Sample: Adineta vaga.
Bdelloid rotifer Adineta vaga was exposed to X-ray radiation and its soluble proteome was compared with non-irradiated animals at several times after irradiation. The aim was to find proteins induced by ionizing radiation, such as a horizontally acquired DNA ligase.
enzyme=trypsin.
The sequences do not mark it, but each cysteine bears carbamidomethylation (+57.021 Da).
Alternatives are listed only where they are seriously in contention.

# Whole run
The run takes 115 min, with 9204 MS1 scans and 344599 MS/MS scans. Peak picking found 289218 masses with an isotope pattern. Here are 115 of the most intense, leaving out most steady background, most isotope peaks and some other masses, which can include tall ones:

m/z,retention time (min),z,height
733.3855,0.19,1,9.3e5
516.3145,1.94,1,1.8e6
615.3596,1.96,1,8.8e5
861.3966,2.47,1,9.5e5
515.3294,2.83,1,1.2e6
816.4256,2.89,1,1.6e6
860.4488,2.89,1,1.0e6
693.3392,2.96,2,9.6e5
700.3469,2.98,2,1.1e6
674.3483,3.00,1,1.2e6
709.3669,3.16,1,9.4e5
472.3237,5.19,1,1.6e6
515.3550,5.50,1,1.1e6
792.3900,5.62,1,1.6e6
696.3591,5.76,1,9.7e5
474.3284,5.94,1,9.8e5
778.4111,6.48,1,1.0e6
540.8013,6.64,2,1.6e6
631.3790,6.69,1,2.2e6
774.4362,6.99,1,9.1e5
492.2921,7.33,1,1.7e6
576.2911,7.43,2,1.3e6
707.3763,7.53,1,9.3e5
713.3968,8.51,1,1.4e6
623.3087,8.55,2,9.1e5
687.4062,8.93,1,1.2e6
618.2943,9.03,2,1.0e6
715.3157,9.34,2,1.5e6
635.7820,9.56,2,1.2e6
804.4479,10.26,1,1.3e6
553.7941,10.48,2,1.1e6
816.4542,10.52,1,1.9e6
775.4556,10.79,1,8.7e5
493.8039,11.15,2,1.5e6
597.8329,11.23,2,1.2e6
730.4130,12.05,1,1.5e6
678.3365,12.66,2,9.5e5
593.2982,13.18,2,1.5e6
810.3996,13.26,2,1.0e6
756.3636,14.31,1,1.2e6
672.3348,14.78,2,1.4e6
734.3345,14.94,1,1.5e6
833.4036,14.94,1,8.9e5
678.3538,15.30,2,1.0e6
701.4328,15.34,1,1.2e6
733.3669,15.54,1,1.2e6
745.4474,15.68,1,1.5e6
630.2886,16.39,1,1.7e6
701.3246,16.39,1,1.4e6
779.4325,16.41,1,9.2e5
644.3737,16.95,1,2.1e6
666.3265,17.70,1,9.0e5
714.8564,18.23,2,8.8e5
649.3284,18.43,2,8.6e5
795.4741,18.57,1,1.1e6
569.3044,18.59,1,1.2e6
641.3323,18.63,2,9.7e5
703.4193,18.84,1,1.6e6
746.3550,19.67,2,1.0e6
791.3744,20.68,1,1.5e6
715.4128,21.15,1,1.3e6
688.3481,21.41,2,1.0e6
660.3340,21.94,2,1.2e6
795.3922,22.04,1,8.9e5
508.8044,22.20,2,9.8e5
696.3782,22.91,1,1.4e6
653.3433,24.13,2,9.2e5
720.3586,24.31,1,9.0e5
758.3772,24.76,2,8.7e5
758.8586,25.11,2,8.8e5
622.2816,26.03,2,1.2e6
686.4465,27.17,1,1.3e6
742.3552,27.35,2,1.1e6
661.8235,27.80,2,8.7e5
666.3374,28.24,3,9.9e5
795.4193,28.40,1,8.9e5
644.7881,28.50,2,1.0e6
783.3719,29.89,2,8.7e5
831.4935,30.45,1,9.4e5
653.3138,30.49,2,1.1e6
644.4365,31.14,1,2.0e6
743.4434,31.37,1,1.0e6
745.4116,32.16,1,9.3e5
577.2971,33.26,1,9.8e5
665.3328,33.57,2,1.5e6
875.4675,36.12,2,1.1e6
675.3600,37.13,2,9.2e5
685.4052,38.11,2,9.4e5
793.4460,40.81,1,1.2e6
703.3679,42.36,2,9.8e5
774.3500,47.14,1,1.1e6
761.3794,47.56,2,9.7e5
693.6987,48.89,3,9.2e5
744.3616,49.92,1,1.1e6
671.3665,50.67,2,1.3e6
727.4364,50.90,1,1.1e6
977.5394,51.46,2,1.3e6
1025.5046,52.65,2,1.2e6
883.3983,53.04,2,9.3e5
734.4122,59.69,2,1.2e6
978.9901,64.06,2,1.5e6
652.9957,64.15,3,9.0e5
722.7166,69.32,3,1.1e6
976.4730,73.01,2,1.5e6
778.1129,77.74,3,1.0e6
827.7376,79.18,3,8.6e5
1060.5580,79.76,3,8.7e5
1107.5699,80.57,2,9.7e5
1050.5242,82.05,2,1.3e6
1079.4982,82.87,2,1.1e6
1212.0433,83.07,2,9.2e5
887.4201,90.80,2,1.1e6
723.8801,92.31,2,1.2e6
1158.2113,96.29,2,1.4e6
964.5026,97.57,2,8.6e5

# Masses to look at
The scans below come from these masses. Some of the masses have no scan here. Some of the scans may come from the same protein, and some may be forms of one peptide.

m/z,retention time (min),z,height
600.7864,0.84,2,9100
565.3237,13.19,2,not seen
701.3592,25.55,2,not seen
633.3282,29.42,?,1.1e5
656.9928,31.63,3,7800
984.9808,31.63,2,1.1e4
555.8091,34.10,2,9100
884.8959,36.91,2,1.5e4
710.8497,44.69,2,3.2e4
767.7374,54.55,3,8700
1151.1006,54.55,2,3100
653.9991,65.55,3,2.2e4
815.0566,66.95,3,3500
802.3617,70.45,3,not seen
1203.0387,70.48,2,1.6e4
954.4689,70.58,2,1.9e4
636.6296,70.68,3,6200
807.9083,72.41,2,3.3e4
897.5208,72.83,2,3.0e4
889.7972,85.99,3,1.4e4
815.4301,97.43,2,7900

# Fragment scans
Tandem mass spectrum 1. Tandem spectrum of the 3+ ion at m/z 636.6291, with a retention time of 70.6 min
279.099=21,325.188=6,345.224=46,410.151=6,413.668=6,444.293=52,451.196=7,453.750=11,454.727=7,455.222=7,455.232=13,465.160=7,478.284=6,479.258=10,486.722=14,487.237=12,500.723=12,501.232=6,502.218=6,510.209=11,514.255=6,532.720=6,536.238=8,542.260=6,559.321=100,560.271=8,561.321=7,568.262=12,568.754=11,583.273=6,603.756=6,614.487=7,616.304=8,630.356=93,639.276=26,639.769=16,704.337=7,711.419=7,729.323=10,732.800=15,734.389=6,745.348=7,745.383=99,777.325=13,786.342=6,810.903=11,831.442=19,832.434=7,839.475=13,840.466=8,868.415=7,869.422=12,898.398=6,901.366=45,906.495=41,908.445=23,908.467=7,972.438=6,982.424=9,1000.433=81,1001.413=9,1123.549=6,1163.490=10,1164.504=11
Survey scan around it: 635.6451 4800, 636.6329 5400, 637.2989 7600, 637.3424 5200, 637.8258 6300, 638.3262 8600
Fragment annotation:
559.321,y5+
745.383,y7+
630.356,y6+
1000.433,b9+
444.293,y4+
901.366,b8+
639.276,b6+
908.445,y8+
279.099,int. YD
639.769,b11++
732.800,b13++
500.723,b9++
810.903,y14++
1163.490,b10+
982.424,b9-H2O+
465.160,int. YDAD
868.415,y15++
454.727,y8++
786.342,b7+
972.438,a9+
502.218,b5+
Match: GDDTIHFDVYDADLVGR
Confidence: very strong

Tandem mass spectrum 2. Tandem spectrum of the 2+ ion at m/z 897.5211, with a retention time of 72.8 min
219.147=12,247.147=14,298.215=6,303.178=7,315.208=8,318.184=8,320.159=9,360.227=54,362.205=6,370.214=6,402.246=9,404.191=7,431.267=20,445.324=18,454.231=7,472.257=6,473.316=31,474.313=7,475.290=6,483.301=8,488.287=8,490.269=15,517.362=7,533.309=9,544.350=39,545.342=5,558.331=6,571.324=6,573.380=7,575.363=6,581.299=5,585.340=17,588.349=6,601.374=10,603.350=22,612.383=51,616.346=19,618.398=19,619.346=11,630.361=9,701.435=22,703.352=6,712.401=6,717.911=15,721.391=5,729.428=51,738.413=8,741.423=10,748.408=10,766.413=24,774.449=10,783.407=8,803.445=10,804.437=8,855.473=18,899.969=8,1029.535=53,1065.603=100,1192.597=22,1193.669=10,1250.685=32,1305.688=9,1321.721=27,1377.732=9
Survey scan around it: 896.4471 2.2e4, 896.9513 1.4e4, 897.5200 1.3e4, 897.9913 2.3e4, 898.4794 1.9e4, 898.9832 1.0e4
Fragment annotation: no assignments
Match: unidentified

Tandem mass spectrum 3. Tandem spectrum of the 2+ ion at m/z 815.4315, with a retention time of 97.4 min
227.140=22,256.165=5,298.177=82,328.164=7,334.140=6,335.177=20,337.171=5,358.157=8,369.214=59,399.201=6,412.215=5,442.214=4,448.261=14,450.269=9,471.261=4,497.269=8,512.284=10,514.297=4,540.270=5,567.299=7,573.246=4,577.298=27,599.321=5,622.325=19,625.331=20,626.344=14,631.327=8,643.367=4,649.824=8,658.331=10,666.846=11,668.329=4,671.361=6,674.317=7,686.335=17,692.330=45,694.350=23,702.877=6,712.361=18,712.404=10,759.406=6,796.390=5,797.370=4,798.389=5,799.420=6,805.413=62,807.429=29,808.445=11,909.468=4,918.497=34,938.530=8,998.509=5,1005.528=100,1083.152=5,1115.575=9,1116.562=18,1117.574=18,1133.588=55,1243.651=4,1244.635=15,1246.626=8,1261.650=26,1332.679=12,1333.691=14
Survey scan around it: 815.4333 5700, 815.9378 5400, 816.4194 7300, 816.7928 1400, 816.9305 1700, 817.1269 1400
Fragment annotation:
1005.528,y9+
298.177,b3+
805.413,y7+
369.214,b4+
1133.588,y10+
692.330,y6+
918.497,y8+
807.429,b8-H2O+
577.298,y5+
1261.650,y11+
694.350,b7-H2O+
227.140,b2+
625.331,b6+
335.177,y3+
622.325,y11-H2O++
1117.574,y10-NH3+ isotope
712.361,b7+
1116.562,y10-NH3+
1244.635,y11-NH3+
448.261,y4+
1333.691,y12+ isotope
1332.679,y12+
666.846,y12++
658.331,y12-NH3++
1115.575,y10-H2O+
938.530,b9+
631.327,y11++
497.269,b5+
328.164,int. AQQ
674.317,y6-H2O+
567.299,y10++
399.201,int. AAQQ
256.165,int. LAA
1243.651,y11-H2O+
Match: [Acetyl]-ALAAQQSLLDELMGK
Confidence: very strong

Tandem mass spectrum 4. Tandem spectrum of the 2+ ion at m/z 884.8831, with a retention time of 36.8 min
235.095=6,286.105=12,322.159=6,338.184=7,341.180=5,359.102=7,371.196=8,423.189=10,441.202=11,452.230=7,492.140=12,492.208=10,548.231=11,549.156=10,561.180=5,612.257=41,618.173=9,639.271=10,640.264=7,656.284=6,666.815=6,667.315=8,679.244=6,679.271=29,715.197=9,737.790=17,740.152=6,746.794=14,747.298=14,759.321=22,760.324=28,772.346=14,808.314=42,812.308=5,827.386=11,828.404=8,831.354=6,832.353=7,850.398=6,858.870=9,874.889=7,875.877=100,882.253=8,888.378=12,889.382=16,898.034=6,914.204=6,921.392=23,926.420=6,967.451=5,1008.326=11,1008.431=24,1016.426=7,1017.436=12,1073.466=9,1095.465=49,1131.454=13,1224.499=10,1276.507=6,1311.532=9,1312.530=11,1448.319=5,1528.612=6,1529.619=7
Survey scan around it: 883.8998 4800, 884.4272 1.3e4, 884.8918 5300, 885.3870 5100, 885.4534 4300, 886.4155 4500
Fragment annotation:
875.877,p-H2O++
1095.465,y9+
808.314,y6+
679.271,y5+
1008.431,y8+
921.392,y7+
441.202,b4-NH3+
548.231,y4+
1312.530,y11+ isotope
1224.499,y10+
1311.532,y11+
1073.466,b10-NH3+
Match: QLSESESSLEMDEER
Confidence: very strong

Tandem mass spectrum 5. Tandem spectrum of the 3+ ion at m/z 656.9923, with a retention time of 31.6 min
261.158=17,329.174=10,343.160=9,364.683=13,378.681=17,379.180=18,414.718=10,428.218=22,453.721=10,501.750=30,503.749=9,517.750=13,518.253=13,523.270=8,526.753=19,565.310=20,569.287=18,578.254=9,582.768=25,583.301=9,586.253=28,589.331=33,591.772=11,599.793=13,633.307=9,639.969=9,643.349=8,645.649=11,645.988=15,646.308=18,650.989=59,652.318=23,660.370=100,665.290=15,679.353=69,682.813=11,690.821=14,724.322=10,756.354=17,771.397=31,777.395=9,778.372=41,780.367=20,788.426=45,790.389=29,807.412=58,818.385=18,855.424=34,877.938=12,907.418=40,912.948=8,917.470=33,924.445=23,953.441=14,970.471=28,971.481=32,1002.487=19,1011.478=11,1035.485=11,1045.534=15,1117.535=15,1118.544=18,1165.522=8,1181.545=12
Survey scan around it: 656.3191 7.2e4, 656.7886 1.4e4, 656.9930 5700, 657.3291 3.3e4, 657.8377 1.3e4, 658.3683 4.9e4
Fragment annotation:
660.370,y6+
650.989,p-H2O+++
788.426,y7+
778.372,b7-NH3+
907.418,b8-NH3+
917.470,y8+
589.331,y5+
771.397,y7-NH3+
582.768,b10-NH3++
924.445,b8+
526.753,b9++
646.308,b11-H2O++
261.158,y2+
665.290,b6-NH3+
1045.534,y9+
690.821,b12++
518.253,b9-H2O++ isotope
517.750,b9-H2O++
1181.545,b10+
1035.485,b9-NH3+
453.721,b8-H2O++
777.395,b7-H2O+
578.254,b5-NH3+
523.270,y9++
643.349,y6-NH3+
Match: QSLEHSLEQEQASQINK
Confidence: strong

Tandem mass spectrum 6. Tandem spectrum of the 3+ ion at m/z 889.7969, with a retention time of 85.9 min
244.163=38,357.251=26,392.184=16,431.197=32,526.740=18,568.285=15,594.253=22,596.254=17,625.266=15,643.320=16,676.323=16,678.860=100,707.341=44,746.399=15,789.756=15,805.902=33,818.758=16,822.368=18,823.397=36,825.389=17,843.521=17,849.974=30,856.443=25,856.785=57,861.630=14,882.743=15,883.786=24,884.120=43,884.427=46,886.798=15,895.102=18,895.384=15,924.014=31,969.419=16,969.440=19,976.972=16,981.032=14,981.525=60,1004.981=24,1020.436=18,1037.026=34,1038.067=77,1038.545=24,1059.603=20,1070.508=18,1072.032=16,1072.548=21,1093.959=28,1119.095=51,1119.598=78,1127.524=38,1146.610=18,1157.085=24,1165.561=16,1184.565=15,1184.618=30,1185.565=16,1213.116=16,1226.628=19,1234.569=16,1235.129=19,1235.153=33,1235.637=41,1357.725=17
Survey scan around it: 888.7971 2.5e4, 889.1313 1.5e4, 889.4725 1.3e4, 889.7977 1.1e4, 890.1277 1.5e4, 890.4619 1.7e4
Fragment annotation:
678.860,y12++
1119.598,y19++ isotope
1119.095,y19++
707.341,b6+
884.120,p-NH3+++
1235.637,y21++ isotope
244.163,y2+
431.197,b4+
1184.618,y20++
849.974,y15++
357.251,y3+
883.786,p-H2O+++
594.253,b5+
969.440,b8+
1235.129,y21++
1226.628,y21-NH3++
822.368,b7+
392.184,int. YLD
1165.561,b10-H2O+
981.032,y17++
Match: TPTMYLDFTLKPNSPVFTQEIPK
Confidence: strong

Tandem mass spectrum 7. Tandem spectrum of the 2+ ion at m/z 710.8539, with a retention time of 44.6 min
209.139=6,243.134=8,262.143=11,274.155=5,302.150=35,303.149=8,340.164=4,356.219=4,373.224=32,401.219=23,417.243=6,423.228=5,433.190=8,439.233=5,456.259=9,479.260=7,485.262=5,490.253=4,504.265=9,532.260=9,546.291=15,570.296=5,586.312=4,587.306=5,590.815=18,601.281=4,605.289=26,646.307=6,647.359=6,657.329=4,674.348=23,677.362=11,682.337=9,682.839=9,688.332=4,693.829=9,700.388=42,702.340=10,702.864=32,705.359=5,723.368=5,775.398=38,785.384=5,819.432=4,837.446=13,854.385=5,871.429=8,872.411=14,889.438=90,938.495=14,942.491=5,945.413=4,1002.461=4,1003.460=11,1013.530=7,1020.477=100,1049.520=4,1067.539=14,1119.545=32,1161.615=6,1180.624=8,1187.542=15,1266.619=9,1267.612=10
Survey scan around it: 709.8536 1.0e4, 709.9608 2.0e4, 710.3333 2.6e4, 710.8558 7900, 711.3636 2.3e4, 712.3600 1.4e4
Fragment annotation:
1020.477,y8+
889.438,y7+
775.398,y6+
302.150,b3+
373.224,a4+
1119.545,y9+
401.219,b4+
674.348,y5+
546.291,y4+
872.411,y7-NH3+
1003.460,y8-NH3+
1267.612,y10+ isotope
702.340,p-NH3++
504.265,a5+
532.260,b5+
682.839,y11++ isotope
682.337,y11++
1266.619,y10+
243.134,int. EI
871.429,y7-H2O+
417.243,y3+
646.307,b6+
274.155,a3+
1002.461,y8-H2O+
657.329,y5-NH3+
Match: GPFVMNTQEEIR
Confidence: very strong

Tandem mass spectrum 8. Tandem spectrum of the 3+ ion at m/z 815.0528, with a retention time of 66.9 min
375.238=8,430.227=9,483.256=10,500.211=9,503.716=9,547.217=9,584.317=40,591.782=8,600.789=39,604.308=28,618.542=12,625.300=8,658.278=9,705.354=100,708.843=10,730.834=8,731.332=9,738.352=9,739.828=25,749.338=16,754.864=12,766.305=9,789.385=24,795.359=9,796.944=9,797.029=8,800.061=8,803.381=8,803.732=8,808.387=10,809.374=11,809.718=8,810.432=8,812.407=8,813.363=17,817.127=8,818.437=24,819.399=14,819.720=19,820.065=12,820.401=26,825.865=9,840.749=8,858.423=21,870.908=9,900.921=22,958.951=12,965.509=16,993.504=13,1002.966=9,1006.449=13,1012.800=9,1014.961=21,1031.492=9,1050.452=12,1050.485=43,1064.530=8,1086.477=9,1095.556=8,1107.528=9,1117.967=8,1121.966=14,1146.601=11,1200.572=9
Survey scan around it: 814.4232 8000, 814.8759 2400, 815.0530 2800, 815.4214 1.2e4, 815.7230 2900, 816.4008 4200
Fragment annotation:
705.354,y6+
1050.485,y17++
604.308,y5+
739.828,b12++
818.437,y7+
900.921,y14++
1014.961,y16++
813.363,b13++
965.509,y8+
819.399,y13++
1006.449,y16-NH3++
754.864,y12++
809.374,p-NH3+++
483.256,y8++
738.352,y18+++
625.300,b6-H2O+
375.238,y3+
Match: ETLANNYEREEEFLTNDLSR
Confidence: very strong

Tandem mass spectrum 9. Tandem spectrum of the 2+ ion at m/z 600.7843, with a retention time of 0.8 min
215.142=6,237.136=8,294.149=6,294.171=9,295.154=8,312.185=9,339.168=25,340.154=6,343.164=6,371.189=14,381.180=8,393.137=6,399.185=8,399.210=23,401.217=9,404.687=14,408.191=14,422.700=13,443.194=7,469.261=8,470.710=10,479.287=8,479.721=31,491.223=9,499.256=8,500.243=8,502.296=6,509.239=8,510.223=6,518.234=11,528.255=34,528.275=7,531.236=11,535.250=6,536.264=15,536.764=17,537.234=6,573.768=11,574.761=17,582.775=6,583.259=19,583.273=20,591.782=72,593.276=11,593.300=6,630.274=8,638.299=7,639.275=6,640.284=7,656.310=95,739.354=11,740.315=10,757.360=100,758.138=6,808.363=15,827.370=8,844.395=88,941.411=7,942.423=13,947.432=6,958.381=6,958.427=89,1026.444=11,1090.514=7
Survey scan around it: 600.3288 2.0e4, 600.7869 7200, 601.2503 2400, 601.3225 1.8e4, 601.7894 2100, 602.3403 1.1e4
Fragment annotation:
757.360,y6+
656.310,y5+
958.427,y8+
844.395,y7+
591.782,p-H2O++
528.255,y4+
479.721,y8++
339.168,b3-H2O+
399.210,y3+
536.764,y9++ isotope
536.264,y9++
422.700,y7++
1026.444,b9+
739.354,y6-H2O+
470.710,y8-H2O++
295.154,y2-NH3+
827.370,y7-NH3+
941.411,y8-NH3+
638.299,y5-H2O+
340.154,b3-NH3+
215.142,a2+
Match: ELNSTQESHR
Confidence: very strong

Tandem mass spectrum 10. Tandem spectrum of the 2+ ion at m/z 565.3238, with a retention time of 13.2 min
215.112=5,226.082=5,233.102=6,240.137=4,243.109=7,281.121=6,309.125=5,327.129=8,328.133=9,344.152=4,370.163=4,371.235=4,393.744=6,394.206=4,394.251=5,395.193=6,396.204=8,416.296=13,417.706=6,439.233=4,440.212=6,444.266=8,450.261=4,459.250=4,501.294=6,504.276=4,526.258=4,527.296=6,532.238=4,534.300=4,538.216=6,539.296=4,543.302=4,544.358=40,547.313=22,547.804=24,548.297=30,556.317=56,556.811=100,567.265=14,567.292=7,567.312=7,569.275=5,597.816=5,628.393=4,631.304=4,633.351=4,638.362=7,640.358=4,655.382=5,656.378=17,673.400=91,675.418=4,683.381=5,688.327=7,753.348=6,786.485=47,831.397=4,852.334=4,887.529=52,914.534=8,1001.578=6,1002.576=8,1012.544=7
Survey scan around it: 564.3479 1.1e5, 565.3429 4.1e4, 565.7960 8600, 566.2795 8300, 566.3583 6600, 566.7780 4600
Fragment annotation:
556.811,p-NH3++
673.400,y5+
556.317,p-H2O++
887.529,y7+
786.485,y6+
544.358,y4+
656.378,y5-NH3+
416.296,y3+
327.129,b3-NH3+
444.266,y7++
243.109,b2+
393.744,y6++
1001.578,y8+
440.212,b4-NH3+
501.294,y8++
226.082,b2-NH3+
655.382,y5-H2O+
215.112,a2+
344.152,b3+
439.233,b4-H2O+
Match: QNTLEQLKR
Confidence: strong

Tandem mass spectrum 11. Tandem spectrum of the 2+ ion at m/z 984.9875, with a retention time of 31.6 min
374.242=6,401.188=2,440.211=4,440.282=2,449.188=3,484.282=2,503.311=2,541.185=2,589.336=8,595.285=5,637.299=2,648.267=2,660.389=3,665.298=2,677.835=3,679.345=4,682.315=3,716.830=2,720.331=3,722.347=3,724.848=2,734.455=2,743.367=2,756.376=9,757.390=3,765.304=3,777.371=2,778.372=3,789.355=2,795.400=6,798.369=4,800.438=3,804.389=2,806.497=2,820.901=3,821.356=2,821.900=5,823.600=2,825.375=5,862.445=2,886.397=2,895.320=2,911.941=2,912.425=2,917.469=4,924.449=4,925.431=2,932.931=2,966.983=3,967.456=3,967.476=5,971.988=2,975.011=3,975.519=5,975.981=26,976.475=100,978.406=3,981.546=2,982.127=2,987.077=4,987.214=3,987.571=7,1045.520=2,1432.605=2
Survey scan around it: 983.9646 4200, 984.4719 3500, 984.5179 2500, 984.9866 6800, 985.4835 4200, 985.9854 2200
Same neutral mass as scan 5, in a different charge state and at about the same time. The peaks in common include scan 5's b8+, y5+, y8+ and y9+.
Fragment annotation:
976.475,p-NH3++
975.981,p-H2O++
756.376,y13++
589.336,y5+
795.400,b7+
374.242,y3+
595.285,b5+
917.469,y8+
679.345,y12-NH3++
798.369,b14++
440.211,b4-H2O+
924.449,b8+
820.901,y14++
778.372,b7-NH3+
682.315,b6+
665.298,b6-NH3+
1045.520,y9+
789.355,b14-H2O++
911.941,b16++
Match: QSLEHSLEQEQASQINK
Confidence: very strong

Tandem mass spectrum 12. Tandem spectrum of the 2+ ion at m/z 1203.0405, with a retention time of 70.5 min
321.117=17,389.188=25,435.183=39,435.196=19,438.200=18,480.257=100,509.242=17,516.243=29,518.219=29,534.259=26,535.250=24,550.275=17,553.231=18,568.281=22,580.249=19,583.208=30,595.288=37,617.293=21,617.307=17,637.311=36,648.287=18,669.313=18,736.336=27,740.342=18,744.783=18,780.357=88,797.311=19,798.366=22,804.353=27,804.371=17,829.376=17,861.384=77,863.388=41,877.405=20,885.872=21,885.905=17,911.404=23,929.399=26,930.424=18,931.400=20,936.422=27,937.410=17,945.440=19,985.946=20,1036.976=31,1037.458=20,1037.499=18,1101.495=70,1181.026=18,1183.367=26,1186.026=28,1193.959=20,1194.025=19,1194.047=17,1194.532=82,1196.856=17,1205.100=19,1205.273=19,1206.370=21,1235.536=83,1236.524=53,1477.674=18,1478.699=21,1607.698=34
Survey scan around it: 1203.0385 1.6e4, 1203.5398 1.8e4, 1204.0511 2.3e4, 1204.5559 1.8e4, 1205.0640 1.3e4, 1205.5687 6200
Fragment annotation:
480.257,y4+
780.357,b7-H2O+
1235.536,y11+
1194.532,p-NH3++
861.384,y7+
435.183,b4+
595.288,y5+
1036.976,b18++
516.243,b5-H2O+
936.422,y16++
534.259,b5+
929.399,b8+
911.404,b8-H2O+
798.366,b7+
617.293,b6-H2O+
877.405,y15-NH3++
804.371,y14++
509.242,int. TYMI
885.905,y15++
1194.047,p-H2O++
Match: GFETVTYMIKGSTEHEDFTGR
Confidence: strong

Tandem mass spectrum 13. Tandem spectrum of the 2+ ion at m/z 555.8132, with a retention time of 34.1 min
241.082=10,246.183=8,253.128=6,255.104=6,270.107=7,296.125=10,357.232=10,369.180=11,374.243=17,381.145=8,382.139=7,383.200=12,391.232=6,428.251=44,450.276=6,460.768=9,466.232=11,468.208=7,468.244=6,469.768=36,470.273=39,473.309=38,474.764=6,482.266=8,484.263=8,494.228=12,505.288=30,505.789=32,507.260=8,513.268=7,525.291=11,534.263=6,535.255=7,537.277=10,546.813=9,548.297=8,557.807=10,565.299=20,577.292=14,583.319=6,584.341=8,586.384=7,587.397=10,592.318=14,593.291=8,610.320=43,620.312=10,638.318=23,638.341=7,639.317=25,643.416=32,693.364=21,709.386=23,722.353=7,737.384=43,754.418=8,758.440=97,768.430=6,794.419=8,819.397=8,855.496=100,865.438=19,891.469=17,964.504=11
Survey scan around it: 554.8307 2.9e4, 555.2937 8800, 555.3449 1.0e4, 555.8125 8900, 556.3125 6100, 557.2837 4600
Fragment annotation:
855.496,y8+
758.440,y7+
428.251,y8++
610.320,a7+
737.384,b8+
470.273,y9++ isotope
473.309,y4+
469.768,y9++
643.416,y6+
505.789,y10++ isotope
505.288,y10++
709.386,a8+
638.318,b7+
865.438,b9+
374.243,y3+
964.504,b10+
620.312,b7-H2O+
296.125,int. T[Dehydrated]PD
546.813,p-H2O++
460.768,y9-H2O++
246.183,y2+
270.107,int. PDG
468.208,b5+
586.384,y5+
Match: TAT[Dehydrated]PDGLVQVK
Confidence: strong

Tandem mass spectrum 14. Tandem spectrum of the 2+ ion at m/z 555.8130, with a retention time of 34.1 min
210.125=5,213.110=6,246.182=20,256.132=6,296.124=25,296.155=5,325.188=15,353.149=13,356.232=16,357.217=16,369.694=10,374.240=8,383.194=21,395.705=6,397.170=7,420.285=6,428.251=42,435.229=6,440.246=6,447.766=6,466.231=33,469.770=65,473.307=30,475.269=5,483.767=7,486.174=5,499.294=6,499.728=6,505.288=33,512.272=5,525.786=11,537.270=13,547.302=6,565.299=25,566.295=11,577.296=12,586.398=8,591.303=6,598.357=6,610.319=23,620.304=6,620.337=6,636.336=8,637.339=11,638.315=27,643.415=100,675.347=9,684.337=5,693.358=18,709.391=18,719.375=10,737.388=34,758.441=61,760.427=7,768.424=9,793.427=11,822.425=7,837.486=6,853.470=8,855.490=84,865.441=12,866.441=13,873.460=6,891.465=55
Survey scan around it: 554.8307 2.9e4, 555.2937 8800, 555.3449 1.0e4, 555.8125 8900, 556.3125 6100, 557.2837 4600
Same precursor as scan 13 and at about the same time. Shared peaks include that scan's y4+, y5+, y6+, y7+, y8+, y8++, y9++ and y10++.
Fragment annotation:
643.415,y6+
855.490,y8+
469.770,y9++
758.441,y7+
428.251,y8++
737.388,b8+
505.288,y10++
473.307,y4+
638.315,b7+
296.124,int. T[Dehydrated]PD
610.319,a7+
383.194,int. PDGL
246.182,y2+
709.391,a8+
356.232,y3-H2O+
357.217,y3-NH3+
353.149,int. T[Dehydrated]PDG
866.441,b9+ isotope
865.441,b9+
719.375,b8-H2O+
374.240,y3+
586.398,y5+
620.304,b7-H2O+
256.132,b3+
837.486,y8-H2O+
547.302,p-NH3++
Match: TAT[Dehydrated]PDGLVQVK
Confidence: strong

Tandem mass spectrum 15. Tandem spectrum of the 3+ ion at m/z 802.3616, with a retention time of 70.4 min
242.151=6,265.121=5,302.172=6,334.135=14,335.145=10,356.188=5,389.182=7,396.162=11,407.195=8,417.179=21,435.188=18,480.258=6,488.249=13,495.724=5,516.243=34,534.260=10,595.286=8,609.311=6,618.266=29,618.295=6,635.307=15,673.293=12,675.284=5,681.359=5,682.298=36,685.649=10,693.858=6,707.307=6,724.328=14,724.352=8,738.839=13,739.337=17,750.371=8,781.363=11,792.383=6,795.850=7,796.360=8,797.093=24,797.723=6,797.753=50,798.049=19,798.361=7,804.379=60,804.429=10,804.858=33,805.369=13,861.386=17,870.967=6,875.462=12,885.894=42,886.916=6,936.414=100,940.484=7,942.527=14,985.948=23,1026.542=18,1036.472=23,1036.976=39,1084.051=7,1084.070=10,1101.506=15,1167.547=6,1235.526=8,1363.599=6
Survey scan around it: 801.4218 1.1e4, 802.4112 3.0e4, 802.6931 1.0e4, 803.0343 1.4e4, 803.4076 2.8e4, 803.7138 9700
Fragment annotation: no assignments
Match: unknown

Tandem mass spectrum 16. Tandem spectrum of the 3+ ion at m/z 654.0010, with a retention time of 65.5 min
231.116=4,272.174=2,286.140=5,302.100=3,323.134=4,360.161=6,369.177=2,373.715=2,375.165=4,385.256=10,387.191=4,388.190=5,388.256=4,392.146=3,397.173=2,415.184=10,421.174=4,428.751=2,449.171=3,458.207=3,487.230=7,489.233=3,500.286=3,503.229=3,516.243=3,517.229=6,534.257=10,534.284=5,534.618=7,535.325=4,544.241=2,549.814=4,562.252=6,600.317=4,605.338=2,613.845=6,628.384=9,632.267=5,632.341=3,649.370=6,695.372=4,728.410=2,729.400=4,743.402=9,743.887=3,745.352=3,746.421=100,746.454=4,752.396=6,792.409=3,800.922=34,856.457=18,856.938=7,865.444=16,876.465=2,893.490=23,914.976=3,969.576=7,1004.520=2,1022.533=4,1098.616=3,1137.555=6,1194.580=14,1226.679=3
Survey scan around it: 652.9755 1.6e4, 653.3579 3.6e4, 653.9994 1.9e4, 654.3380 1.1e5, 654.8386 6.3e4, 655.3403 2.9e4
Fragment annotation:
800.922,y13++
865.444,y14++
385.256,y3+
534.257,int. YQEL
628.384,y5+
743.402,y6+
856.938,y14-NH3++
969.576,y8+
534.618,y13+++ isotope
613.845,y10++
752.396,y12++
360.161,b3+
534.284,y13+++
632.267,int. PNYQE
695.372,y11++
231.116,b2+
421.174,int. YQE
375.165,int. PNY
549.814,y9++
914.976,y15++
1098.616,y9+
500.286,y4+
1226.679,y10+
503.229,int. PNYQ
745.352,int. PNYQEL
743.887,y12-NH3++
792.409,y13-NH3++
272.174,y2+
605.338,y10-NH3++
428.751,y7++
Match: MVEPNYQELLDKDIPR
Confidence: very strong

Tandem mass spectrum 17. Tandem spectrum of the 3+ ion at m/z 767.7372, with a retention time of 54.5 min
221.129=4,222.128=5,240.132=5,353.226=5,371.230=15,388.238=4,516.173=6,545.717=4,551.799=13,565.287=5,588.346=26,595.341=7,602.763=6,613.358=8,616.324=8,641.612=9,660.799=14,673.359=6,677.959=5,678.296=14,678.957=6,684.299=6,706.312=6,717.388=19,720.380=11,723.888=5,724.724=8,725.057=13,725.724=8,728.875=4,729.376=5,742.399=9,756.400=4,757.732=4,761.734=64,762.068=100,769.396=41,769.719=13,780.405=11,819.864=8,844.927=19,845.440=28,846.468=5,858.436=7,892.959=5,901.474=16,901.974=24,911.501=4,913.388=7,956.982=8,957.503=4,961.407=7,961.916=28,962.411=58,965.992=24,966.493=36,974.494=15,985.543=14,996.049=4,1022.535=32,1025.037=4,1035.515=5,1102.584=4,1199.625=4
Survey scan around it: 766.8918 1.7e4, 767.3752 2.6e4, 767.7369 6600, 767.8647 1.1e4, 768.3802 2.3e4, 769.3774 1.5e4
Fragment annotation:
762.068,p-NH3+++
761.734,p-H2O+++
966.493,y16++ isotope
1022.535,y17++
845.440,y7+
588.346,y5+
901.974,y15++ isotope
965.992,y16++
844.927,y14++
717.388,y6+
901.474,y15++
371.230,b3+
974.494,y8+
551.799,y9++
725.057,y18+++ isotope
720.380,b12-NH3++
780.405,y13++
742.399,b6+
613.358,b5+
956.982,y16-H2O++
616.324,y10++
724.724,y18+++
595.341,b5-H2O+
240.132,b2-H2O+
729.376,b12++ isotope
892.959,y15-NH3++
1102.584,y9+
728.875,b12++
957.503,b8+
388.238,y3+
1199.625,b10+
Match: EKIELENTLEKEQESLVNR
Confidence: very strong

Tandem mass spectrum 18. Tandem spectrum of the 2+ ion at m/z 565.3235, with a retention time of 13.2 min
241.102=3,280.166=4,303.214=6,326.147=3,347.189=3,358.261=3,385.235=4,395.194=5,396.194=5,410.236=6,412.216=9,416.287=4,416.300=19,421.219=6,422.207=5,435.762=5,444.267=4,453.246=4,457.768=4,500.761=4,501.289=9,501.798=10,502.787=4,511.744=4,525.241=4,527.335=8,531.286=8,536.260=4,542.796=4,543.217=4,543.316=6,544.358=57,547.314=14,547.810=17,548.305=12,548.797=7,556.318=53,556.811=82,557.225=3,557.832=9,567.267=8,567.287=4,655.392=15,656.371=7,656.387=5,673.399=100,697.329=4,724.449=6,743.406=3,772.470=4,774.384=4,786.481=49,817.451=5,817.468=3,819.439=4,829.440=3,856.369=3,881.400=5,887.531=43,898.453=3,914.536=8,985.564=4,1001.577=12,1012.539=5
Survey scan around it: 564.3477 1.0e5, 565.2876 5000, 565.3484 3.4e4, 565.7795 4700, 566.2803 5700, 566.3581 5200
The same precursor as scan 10 and at about the same time. The peaks in common include that scan's y3+, y4+, y5+, y6+, y7+, y7++, y8+ and y8++.
Fragment annotation:
673.399,y5+
556.811,p-NH3++
544.358,y4+
556.318,p-H2O++
786.481,y6+
887.531,y7+
416.300,y3+
655.392,y5-H2O+
1001.577,y8+
501.289,y8++
527.335,y4-NH3+
656.371,y5-NH3+
303.214,y2+
435.762,y7-NH3++
444.267,y7++
385.235,y6-NH3++
326.147,b3-H2O+
Match: QNTLEQLKR
Confidence: very strong

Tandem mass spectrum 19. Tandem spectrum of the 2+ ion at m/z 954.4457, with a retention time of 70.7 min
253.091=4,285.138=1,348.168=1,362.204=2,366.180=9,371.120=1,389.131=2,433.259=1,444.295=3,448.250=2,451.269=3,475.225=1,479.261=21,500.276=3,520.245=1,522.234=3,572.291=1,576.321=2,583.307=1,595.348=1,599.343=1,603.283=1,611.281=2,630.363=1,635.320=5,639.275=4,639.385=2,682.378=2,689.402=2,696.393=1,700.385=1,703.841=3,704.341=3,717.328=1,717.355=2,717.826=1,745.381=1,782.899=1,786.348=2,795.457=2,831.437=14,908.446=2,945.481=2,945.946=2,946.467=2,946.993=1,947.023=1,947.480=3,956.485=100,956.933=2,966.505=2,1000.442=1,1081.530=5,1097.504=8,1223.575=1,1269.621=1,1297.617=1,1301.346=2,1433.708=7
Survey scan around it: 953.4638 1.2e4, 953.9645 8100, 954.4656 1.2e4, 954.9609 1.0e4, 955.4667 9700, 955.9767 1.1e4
The same neutral mass as scan 1, at another charge and at about the same time. The peaks in common include scan 1's b6+, b7+, b9+, y4+, y6+, y7+ and y8+.
Fragment annotation:
635.320,y11++
639.275,b6+
704.341,y12++ isotope
444.295,y4+
703.841,y12++
611.281,a6+
786.348,b7+
908.446,y8+
945.946,p-NH3++
389.131,b4+
371.120,b4-H2O+
745.381,y7+
630.363,y6+
1000.442,b9+
1269.621,y11+
Match: GDDTIHFDVYDADLVGR
Confidence: strong

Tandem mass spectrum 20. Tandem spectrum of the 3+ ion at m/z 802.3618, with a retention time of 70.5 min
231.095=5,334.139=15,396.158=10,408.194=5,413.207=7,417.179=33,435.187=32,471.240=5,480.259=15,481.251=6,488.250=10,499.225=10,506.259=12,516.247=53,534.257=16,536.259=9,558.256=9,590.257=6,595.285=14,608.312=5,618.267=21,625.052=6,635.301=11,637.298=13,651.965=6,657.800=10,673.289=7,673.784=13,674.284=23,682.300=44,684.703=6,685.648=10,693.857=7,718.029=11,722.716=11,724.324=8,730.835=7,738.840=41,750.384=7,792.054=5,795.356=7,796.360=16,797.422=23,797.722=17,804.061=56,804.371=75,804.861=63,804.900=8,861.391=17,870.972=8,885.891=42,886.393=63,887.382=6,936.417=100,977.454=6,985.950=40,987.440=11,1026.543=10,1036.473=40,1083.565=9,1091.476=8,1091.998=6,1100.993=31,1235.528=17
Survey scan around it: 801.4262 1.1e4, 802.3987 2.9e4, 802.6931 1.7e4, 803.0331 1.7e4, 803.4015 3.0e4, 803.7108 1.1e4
Fragment annotation: no assignments
Match: unknown

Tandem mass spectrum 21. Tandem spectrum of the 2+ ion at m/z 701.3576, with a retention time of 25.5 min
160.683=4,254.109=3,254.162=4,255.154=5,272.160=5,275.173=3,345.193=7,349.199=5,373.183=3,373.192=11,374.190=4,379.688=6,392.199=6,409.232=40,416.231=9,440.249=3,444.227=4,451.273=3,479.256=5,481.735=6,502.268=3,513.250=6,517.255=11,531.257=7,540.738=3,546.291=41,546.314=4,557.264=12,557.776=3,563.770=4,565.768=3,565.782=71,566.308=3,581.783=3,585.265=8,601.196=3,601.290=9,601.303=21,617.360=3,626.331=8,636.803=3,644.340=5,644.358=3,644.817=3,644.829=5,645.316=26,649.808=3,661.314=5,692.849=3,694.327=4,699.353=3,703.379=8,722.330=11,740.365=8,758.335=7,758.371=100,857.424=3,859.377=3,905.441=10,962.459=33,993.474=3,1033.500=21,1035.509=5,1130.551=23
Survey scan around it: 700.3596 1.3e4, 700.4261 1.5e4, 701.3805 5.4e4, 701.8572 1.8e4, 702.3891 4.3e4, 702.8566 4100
Fragment annotation:
758.371,y6+
565.782,y10++
546.291,y4+
409.232,y3+
962.459,y8+
1130.551,y10+
601.303,y11++
1033.500,y9+
557.264,y10-NH3++
517.255,y9++
905.441,y7+
585.265,int. PAGFPD
626.331,b7-H2O+
740.365,y6-H2O+
481.735,y8++
379.688,y6++
392.199,y3-NH3+
644.340,b7+
479.256,b6-H2O+
661.314,y5+
272.160,b3+
692.849,p-NH3++
440.249,b5+
644.817,y12++
993.474,b10+
Match: LSAPAGFPDHPHR
Confidence: very strong

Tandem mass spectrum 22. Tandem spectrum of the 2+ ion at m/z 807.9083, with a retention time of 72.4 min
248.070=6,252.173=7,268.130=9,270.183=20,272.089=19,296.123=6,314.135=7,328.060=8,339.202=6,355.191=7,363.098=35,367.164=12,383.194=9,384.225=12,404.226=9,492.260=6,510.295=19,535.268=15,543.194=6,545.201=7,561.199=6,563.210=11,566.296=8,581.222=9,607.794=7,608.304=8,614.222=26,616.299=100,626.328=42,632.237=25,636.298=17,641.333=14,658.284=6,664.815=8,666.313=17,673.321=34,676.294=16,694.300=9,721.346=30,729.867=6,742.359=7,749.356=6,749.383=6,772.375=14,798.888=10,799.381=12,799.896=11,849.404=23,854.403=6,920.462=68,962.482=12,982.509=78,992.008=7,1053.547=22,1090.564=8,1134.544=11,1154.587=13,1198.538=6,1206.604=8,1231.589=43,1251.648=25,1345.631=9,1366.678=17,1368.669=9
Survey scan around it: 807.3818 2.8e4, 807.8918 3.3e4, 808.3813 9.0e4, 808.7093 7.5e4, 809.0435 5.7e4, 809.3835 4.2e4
Fragment annotation:
616.299,y11++
1231.589,y11+
673.321,y12++
721.346,y6+
849.404,y7+
270.183,b3+
636.298,b7-NH3+
535.268,y5+
384.225,b4+
962.482,y8+
1134.544,y10+
1345.631,y12+
404.226,y4+
383.194,int. PGDL
252.173,b3-H2O+
729.867,y13++
749.383,b8-NH3+
Match: GVINPGDLQWMTAGR
Confidence: very strong
Further peaks fit a co-eluting peptide: TGSYDGIPAWLYDR (2+, m/z 807.38): y4+ 566.296, b6+ 581.222, b7+ 694.300, y7+ 920.462, y9+ 1090.564, y11+ 1368.669

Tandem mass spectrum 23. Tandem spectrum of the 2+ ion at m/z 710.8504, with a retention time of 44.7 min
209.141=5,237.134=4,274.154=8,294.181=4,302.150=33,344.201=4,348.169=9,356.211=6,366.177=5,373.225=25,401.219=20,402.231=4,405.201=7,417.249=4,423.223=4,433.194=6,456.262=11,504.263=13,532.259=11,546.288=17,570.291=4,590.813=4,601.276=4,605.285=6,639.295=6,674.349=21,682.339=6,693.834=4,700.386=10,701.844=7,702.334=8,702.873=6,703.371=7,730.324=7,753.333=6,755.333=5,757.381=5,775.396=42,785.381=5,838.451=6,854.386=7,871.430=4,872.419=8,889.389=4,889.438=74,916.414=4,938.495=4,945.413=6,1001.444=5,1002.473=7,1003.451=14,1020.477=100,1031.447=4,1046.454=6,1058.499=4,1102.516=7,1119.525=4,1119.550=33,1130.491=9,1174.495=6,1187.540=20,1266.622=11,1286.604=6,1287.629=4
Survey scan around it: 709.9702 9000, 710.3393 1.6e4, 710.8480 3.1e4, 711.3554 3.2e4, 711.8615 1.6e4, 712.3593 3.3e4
Same precursor as scan 7 and at about the same time. The peaks in common include that scan's y4+, y5+, y6+, y7+, y8+, y9+, y10+ and y11++.
Fragment annotation:
1020.477,y8+
889.438,y7+
775.396,y6+
1119.550,y9+
302.150,b3+
373.225,a4+
674.349,y5+
401.219,b4+
546.288,y4+
1003.451,y8-NH3+
504.263,a5+
1266.622,y10+
532.259,b5+
872.419,y7-NH3+
274.154,a3+
702.334,p-NH3++
730.324,b7-NH3+
1102.516,y9-NH3+
1002.473,y8-H2O+
701.844,p-H2O++
682.339,y11++
757.381,y6-H2O+
344.201,int. PFV
871.430,y7-H2O+
417.249,y3+
Match: GPFVMNTQEEIR
Confidence: very strong

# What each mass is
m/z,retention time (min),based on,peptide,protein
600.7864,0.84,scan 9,ELNSTQESHR,Coiled-coil domain-containing protein 6 (A0A814JSI5)
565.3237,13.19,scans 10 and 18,QNTLEQLKR,a variant or close relative of Coiled-coil domain-containing protein 6 (A0A814JSI5)
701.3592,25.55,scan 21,LSAPAGFPDHPHR,Pirin (A0A814UNH9)
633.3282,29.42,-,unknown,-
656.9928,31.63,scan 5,QSLEHSLEQEQASQINK,Coiled-coil domain-containing protein 6 (A0A814JSI5)
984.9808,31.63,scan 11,QSLEHSLEQEQASQINK,Coiled-coil domain-containing protein 6 (A0A814JSI5)
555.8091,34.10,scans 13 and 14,TAT[Dehydrated]PDGLVQVK,Pirin (A0A814UNH9)
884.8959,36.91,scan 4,QLSESESSLEMDEER,Coiled-coil domain-containing protein 6 (A0A814JSI5)
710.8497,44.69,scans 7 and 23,GPFVMNTQEEIR,Pirin (A0A814UNH9)
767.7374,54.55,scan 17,EKIELENTLEKEQESLVNR,Coiled-coil domain-containing protein 6 (A0A814JSI5)
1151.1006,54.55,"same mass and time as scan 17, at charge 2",EKIELENTLEKEQESLVNR,Coiled-coil domain-containing protein 6 (A0A814JSI5)
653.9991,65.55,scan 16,MVEPNYQELLDKDIPR,Pirin (A0A814UNH9)
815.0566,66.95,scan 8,ETLANNYEREEEFLTNDLSR,Coiled-coil domain-containing protein 6 (A0A814JSI5)
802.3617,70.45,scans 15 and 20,unknown,-
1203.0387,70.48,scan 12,GFETVTYMIKGSTEHEDFTGR,Pirin (A0A814UNH9)
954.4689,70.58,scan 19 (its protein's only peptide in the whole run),GDDTIHFDVYDADLVGR,C2 domain-containing protein (A0A814CUU1) (rests on one peptide)
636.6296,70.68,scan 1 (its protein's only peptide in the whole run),GDDTIHFDVYDADLVGR,C2 domain-containing protein (A0A814CUU1) (rests on one peptide)
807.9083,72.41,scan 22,GVINPGDLQWMTAGR,Pirin (A0A814UNH9)
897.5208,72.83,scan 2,unknown,-
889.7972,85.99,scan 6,TPTMYLDFTLKPNSPVFTQEIPK,Pirin (A0A814UNH9)
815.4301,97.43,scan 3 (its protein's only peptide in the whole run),[Acetyl]-ALAAQQSLLDELMGK,Cyclic nucleotide-binding domain-containing protein (A0A814YFV7) (rests on one peptide)

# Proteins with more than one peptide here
- Scans 4, 5, 8, 9, 10, 11, 17 and 18: 6 peptides of Coiled-coil domain-containing protein 6 (EDS130_LOCUS17031, A0A814JSI5, Adineta ricciae) or of its close relatives.
- Scans 6, 7, 12, 13, 14, 16, 21, 22 and 23: 7 peptides of Pirin (BJG266_LOCUS25548, A0A814UNH9, Adineta steineri). These scans cover residues 45-78, 80-94, 124-150, 167-189 and 255-266 of its 297 residues.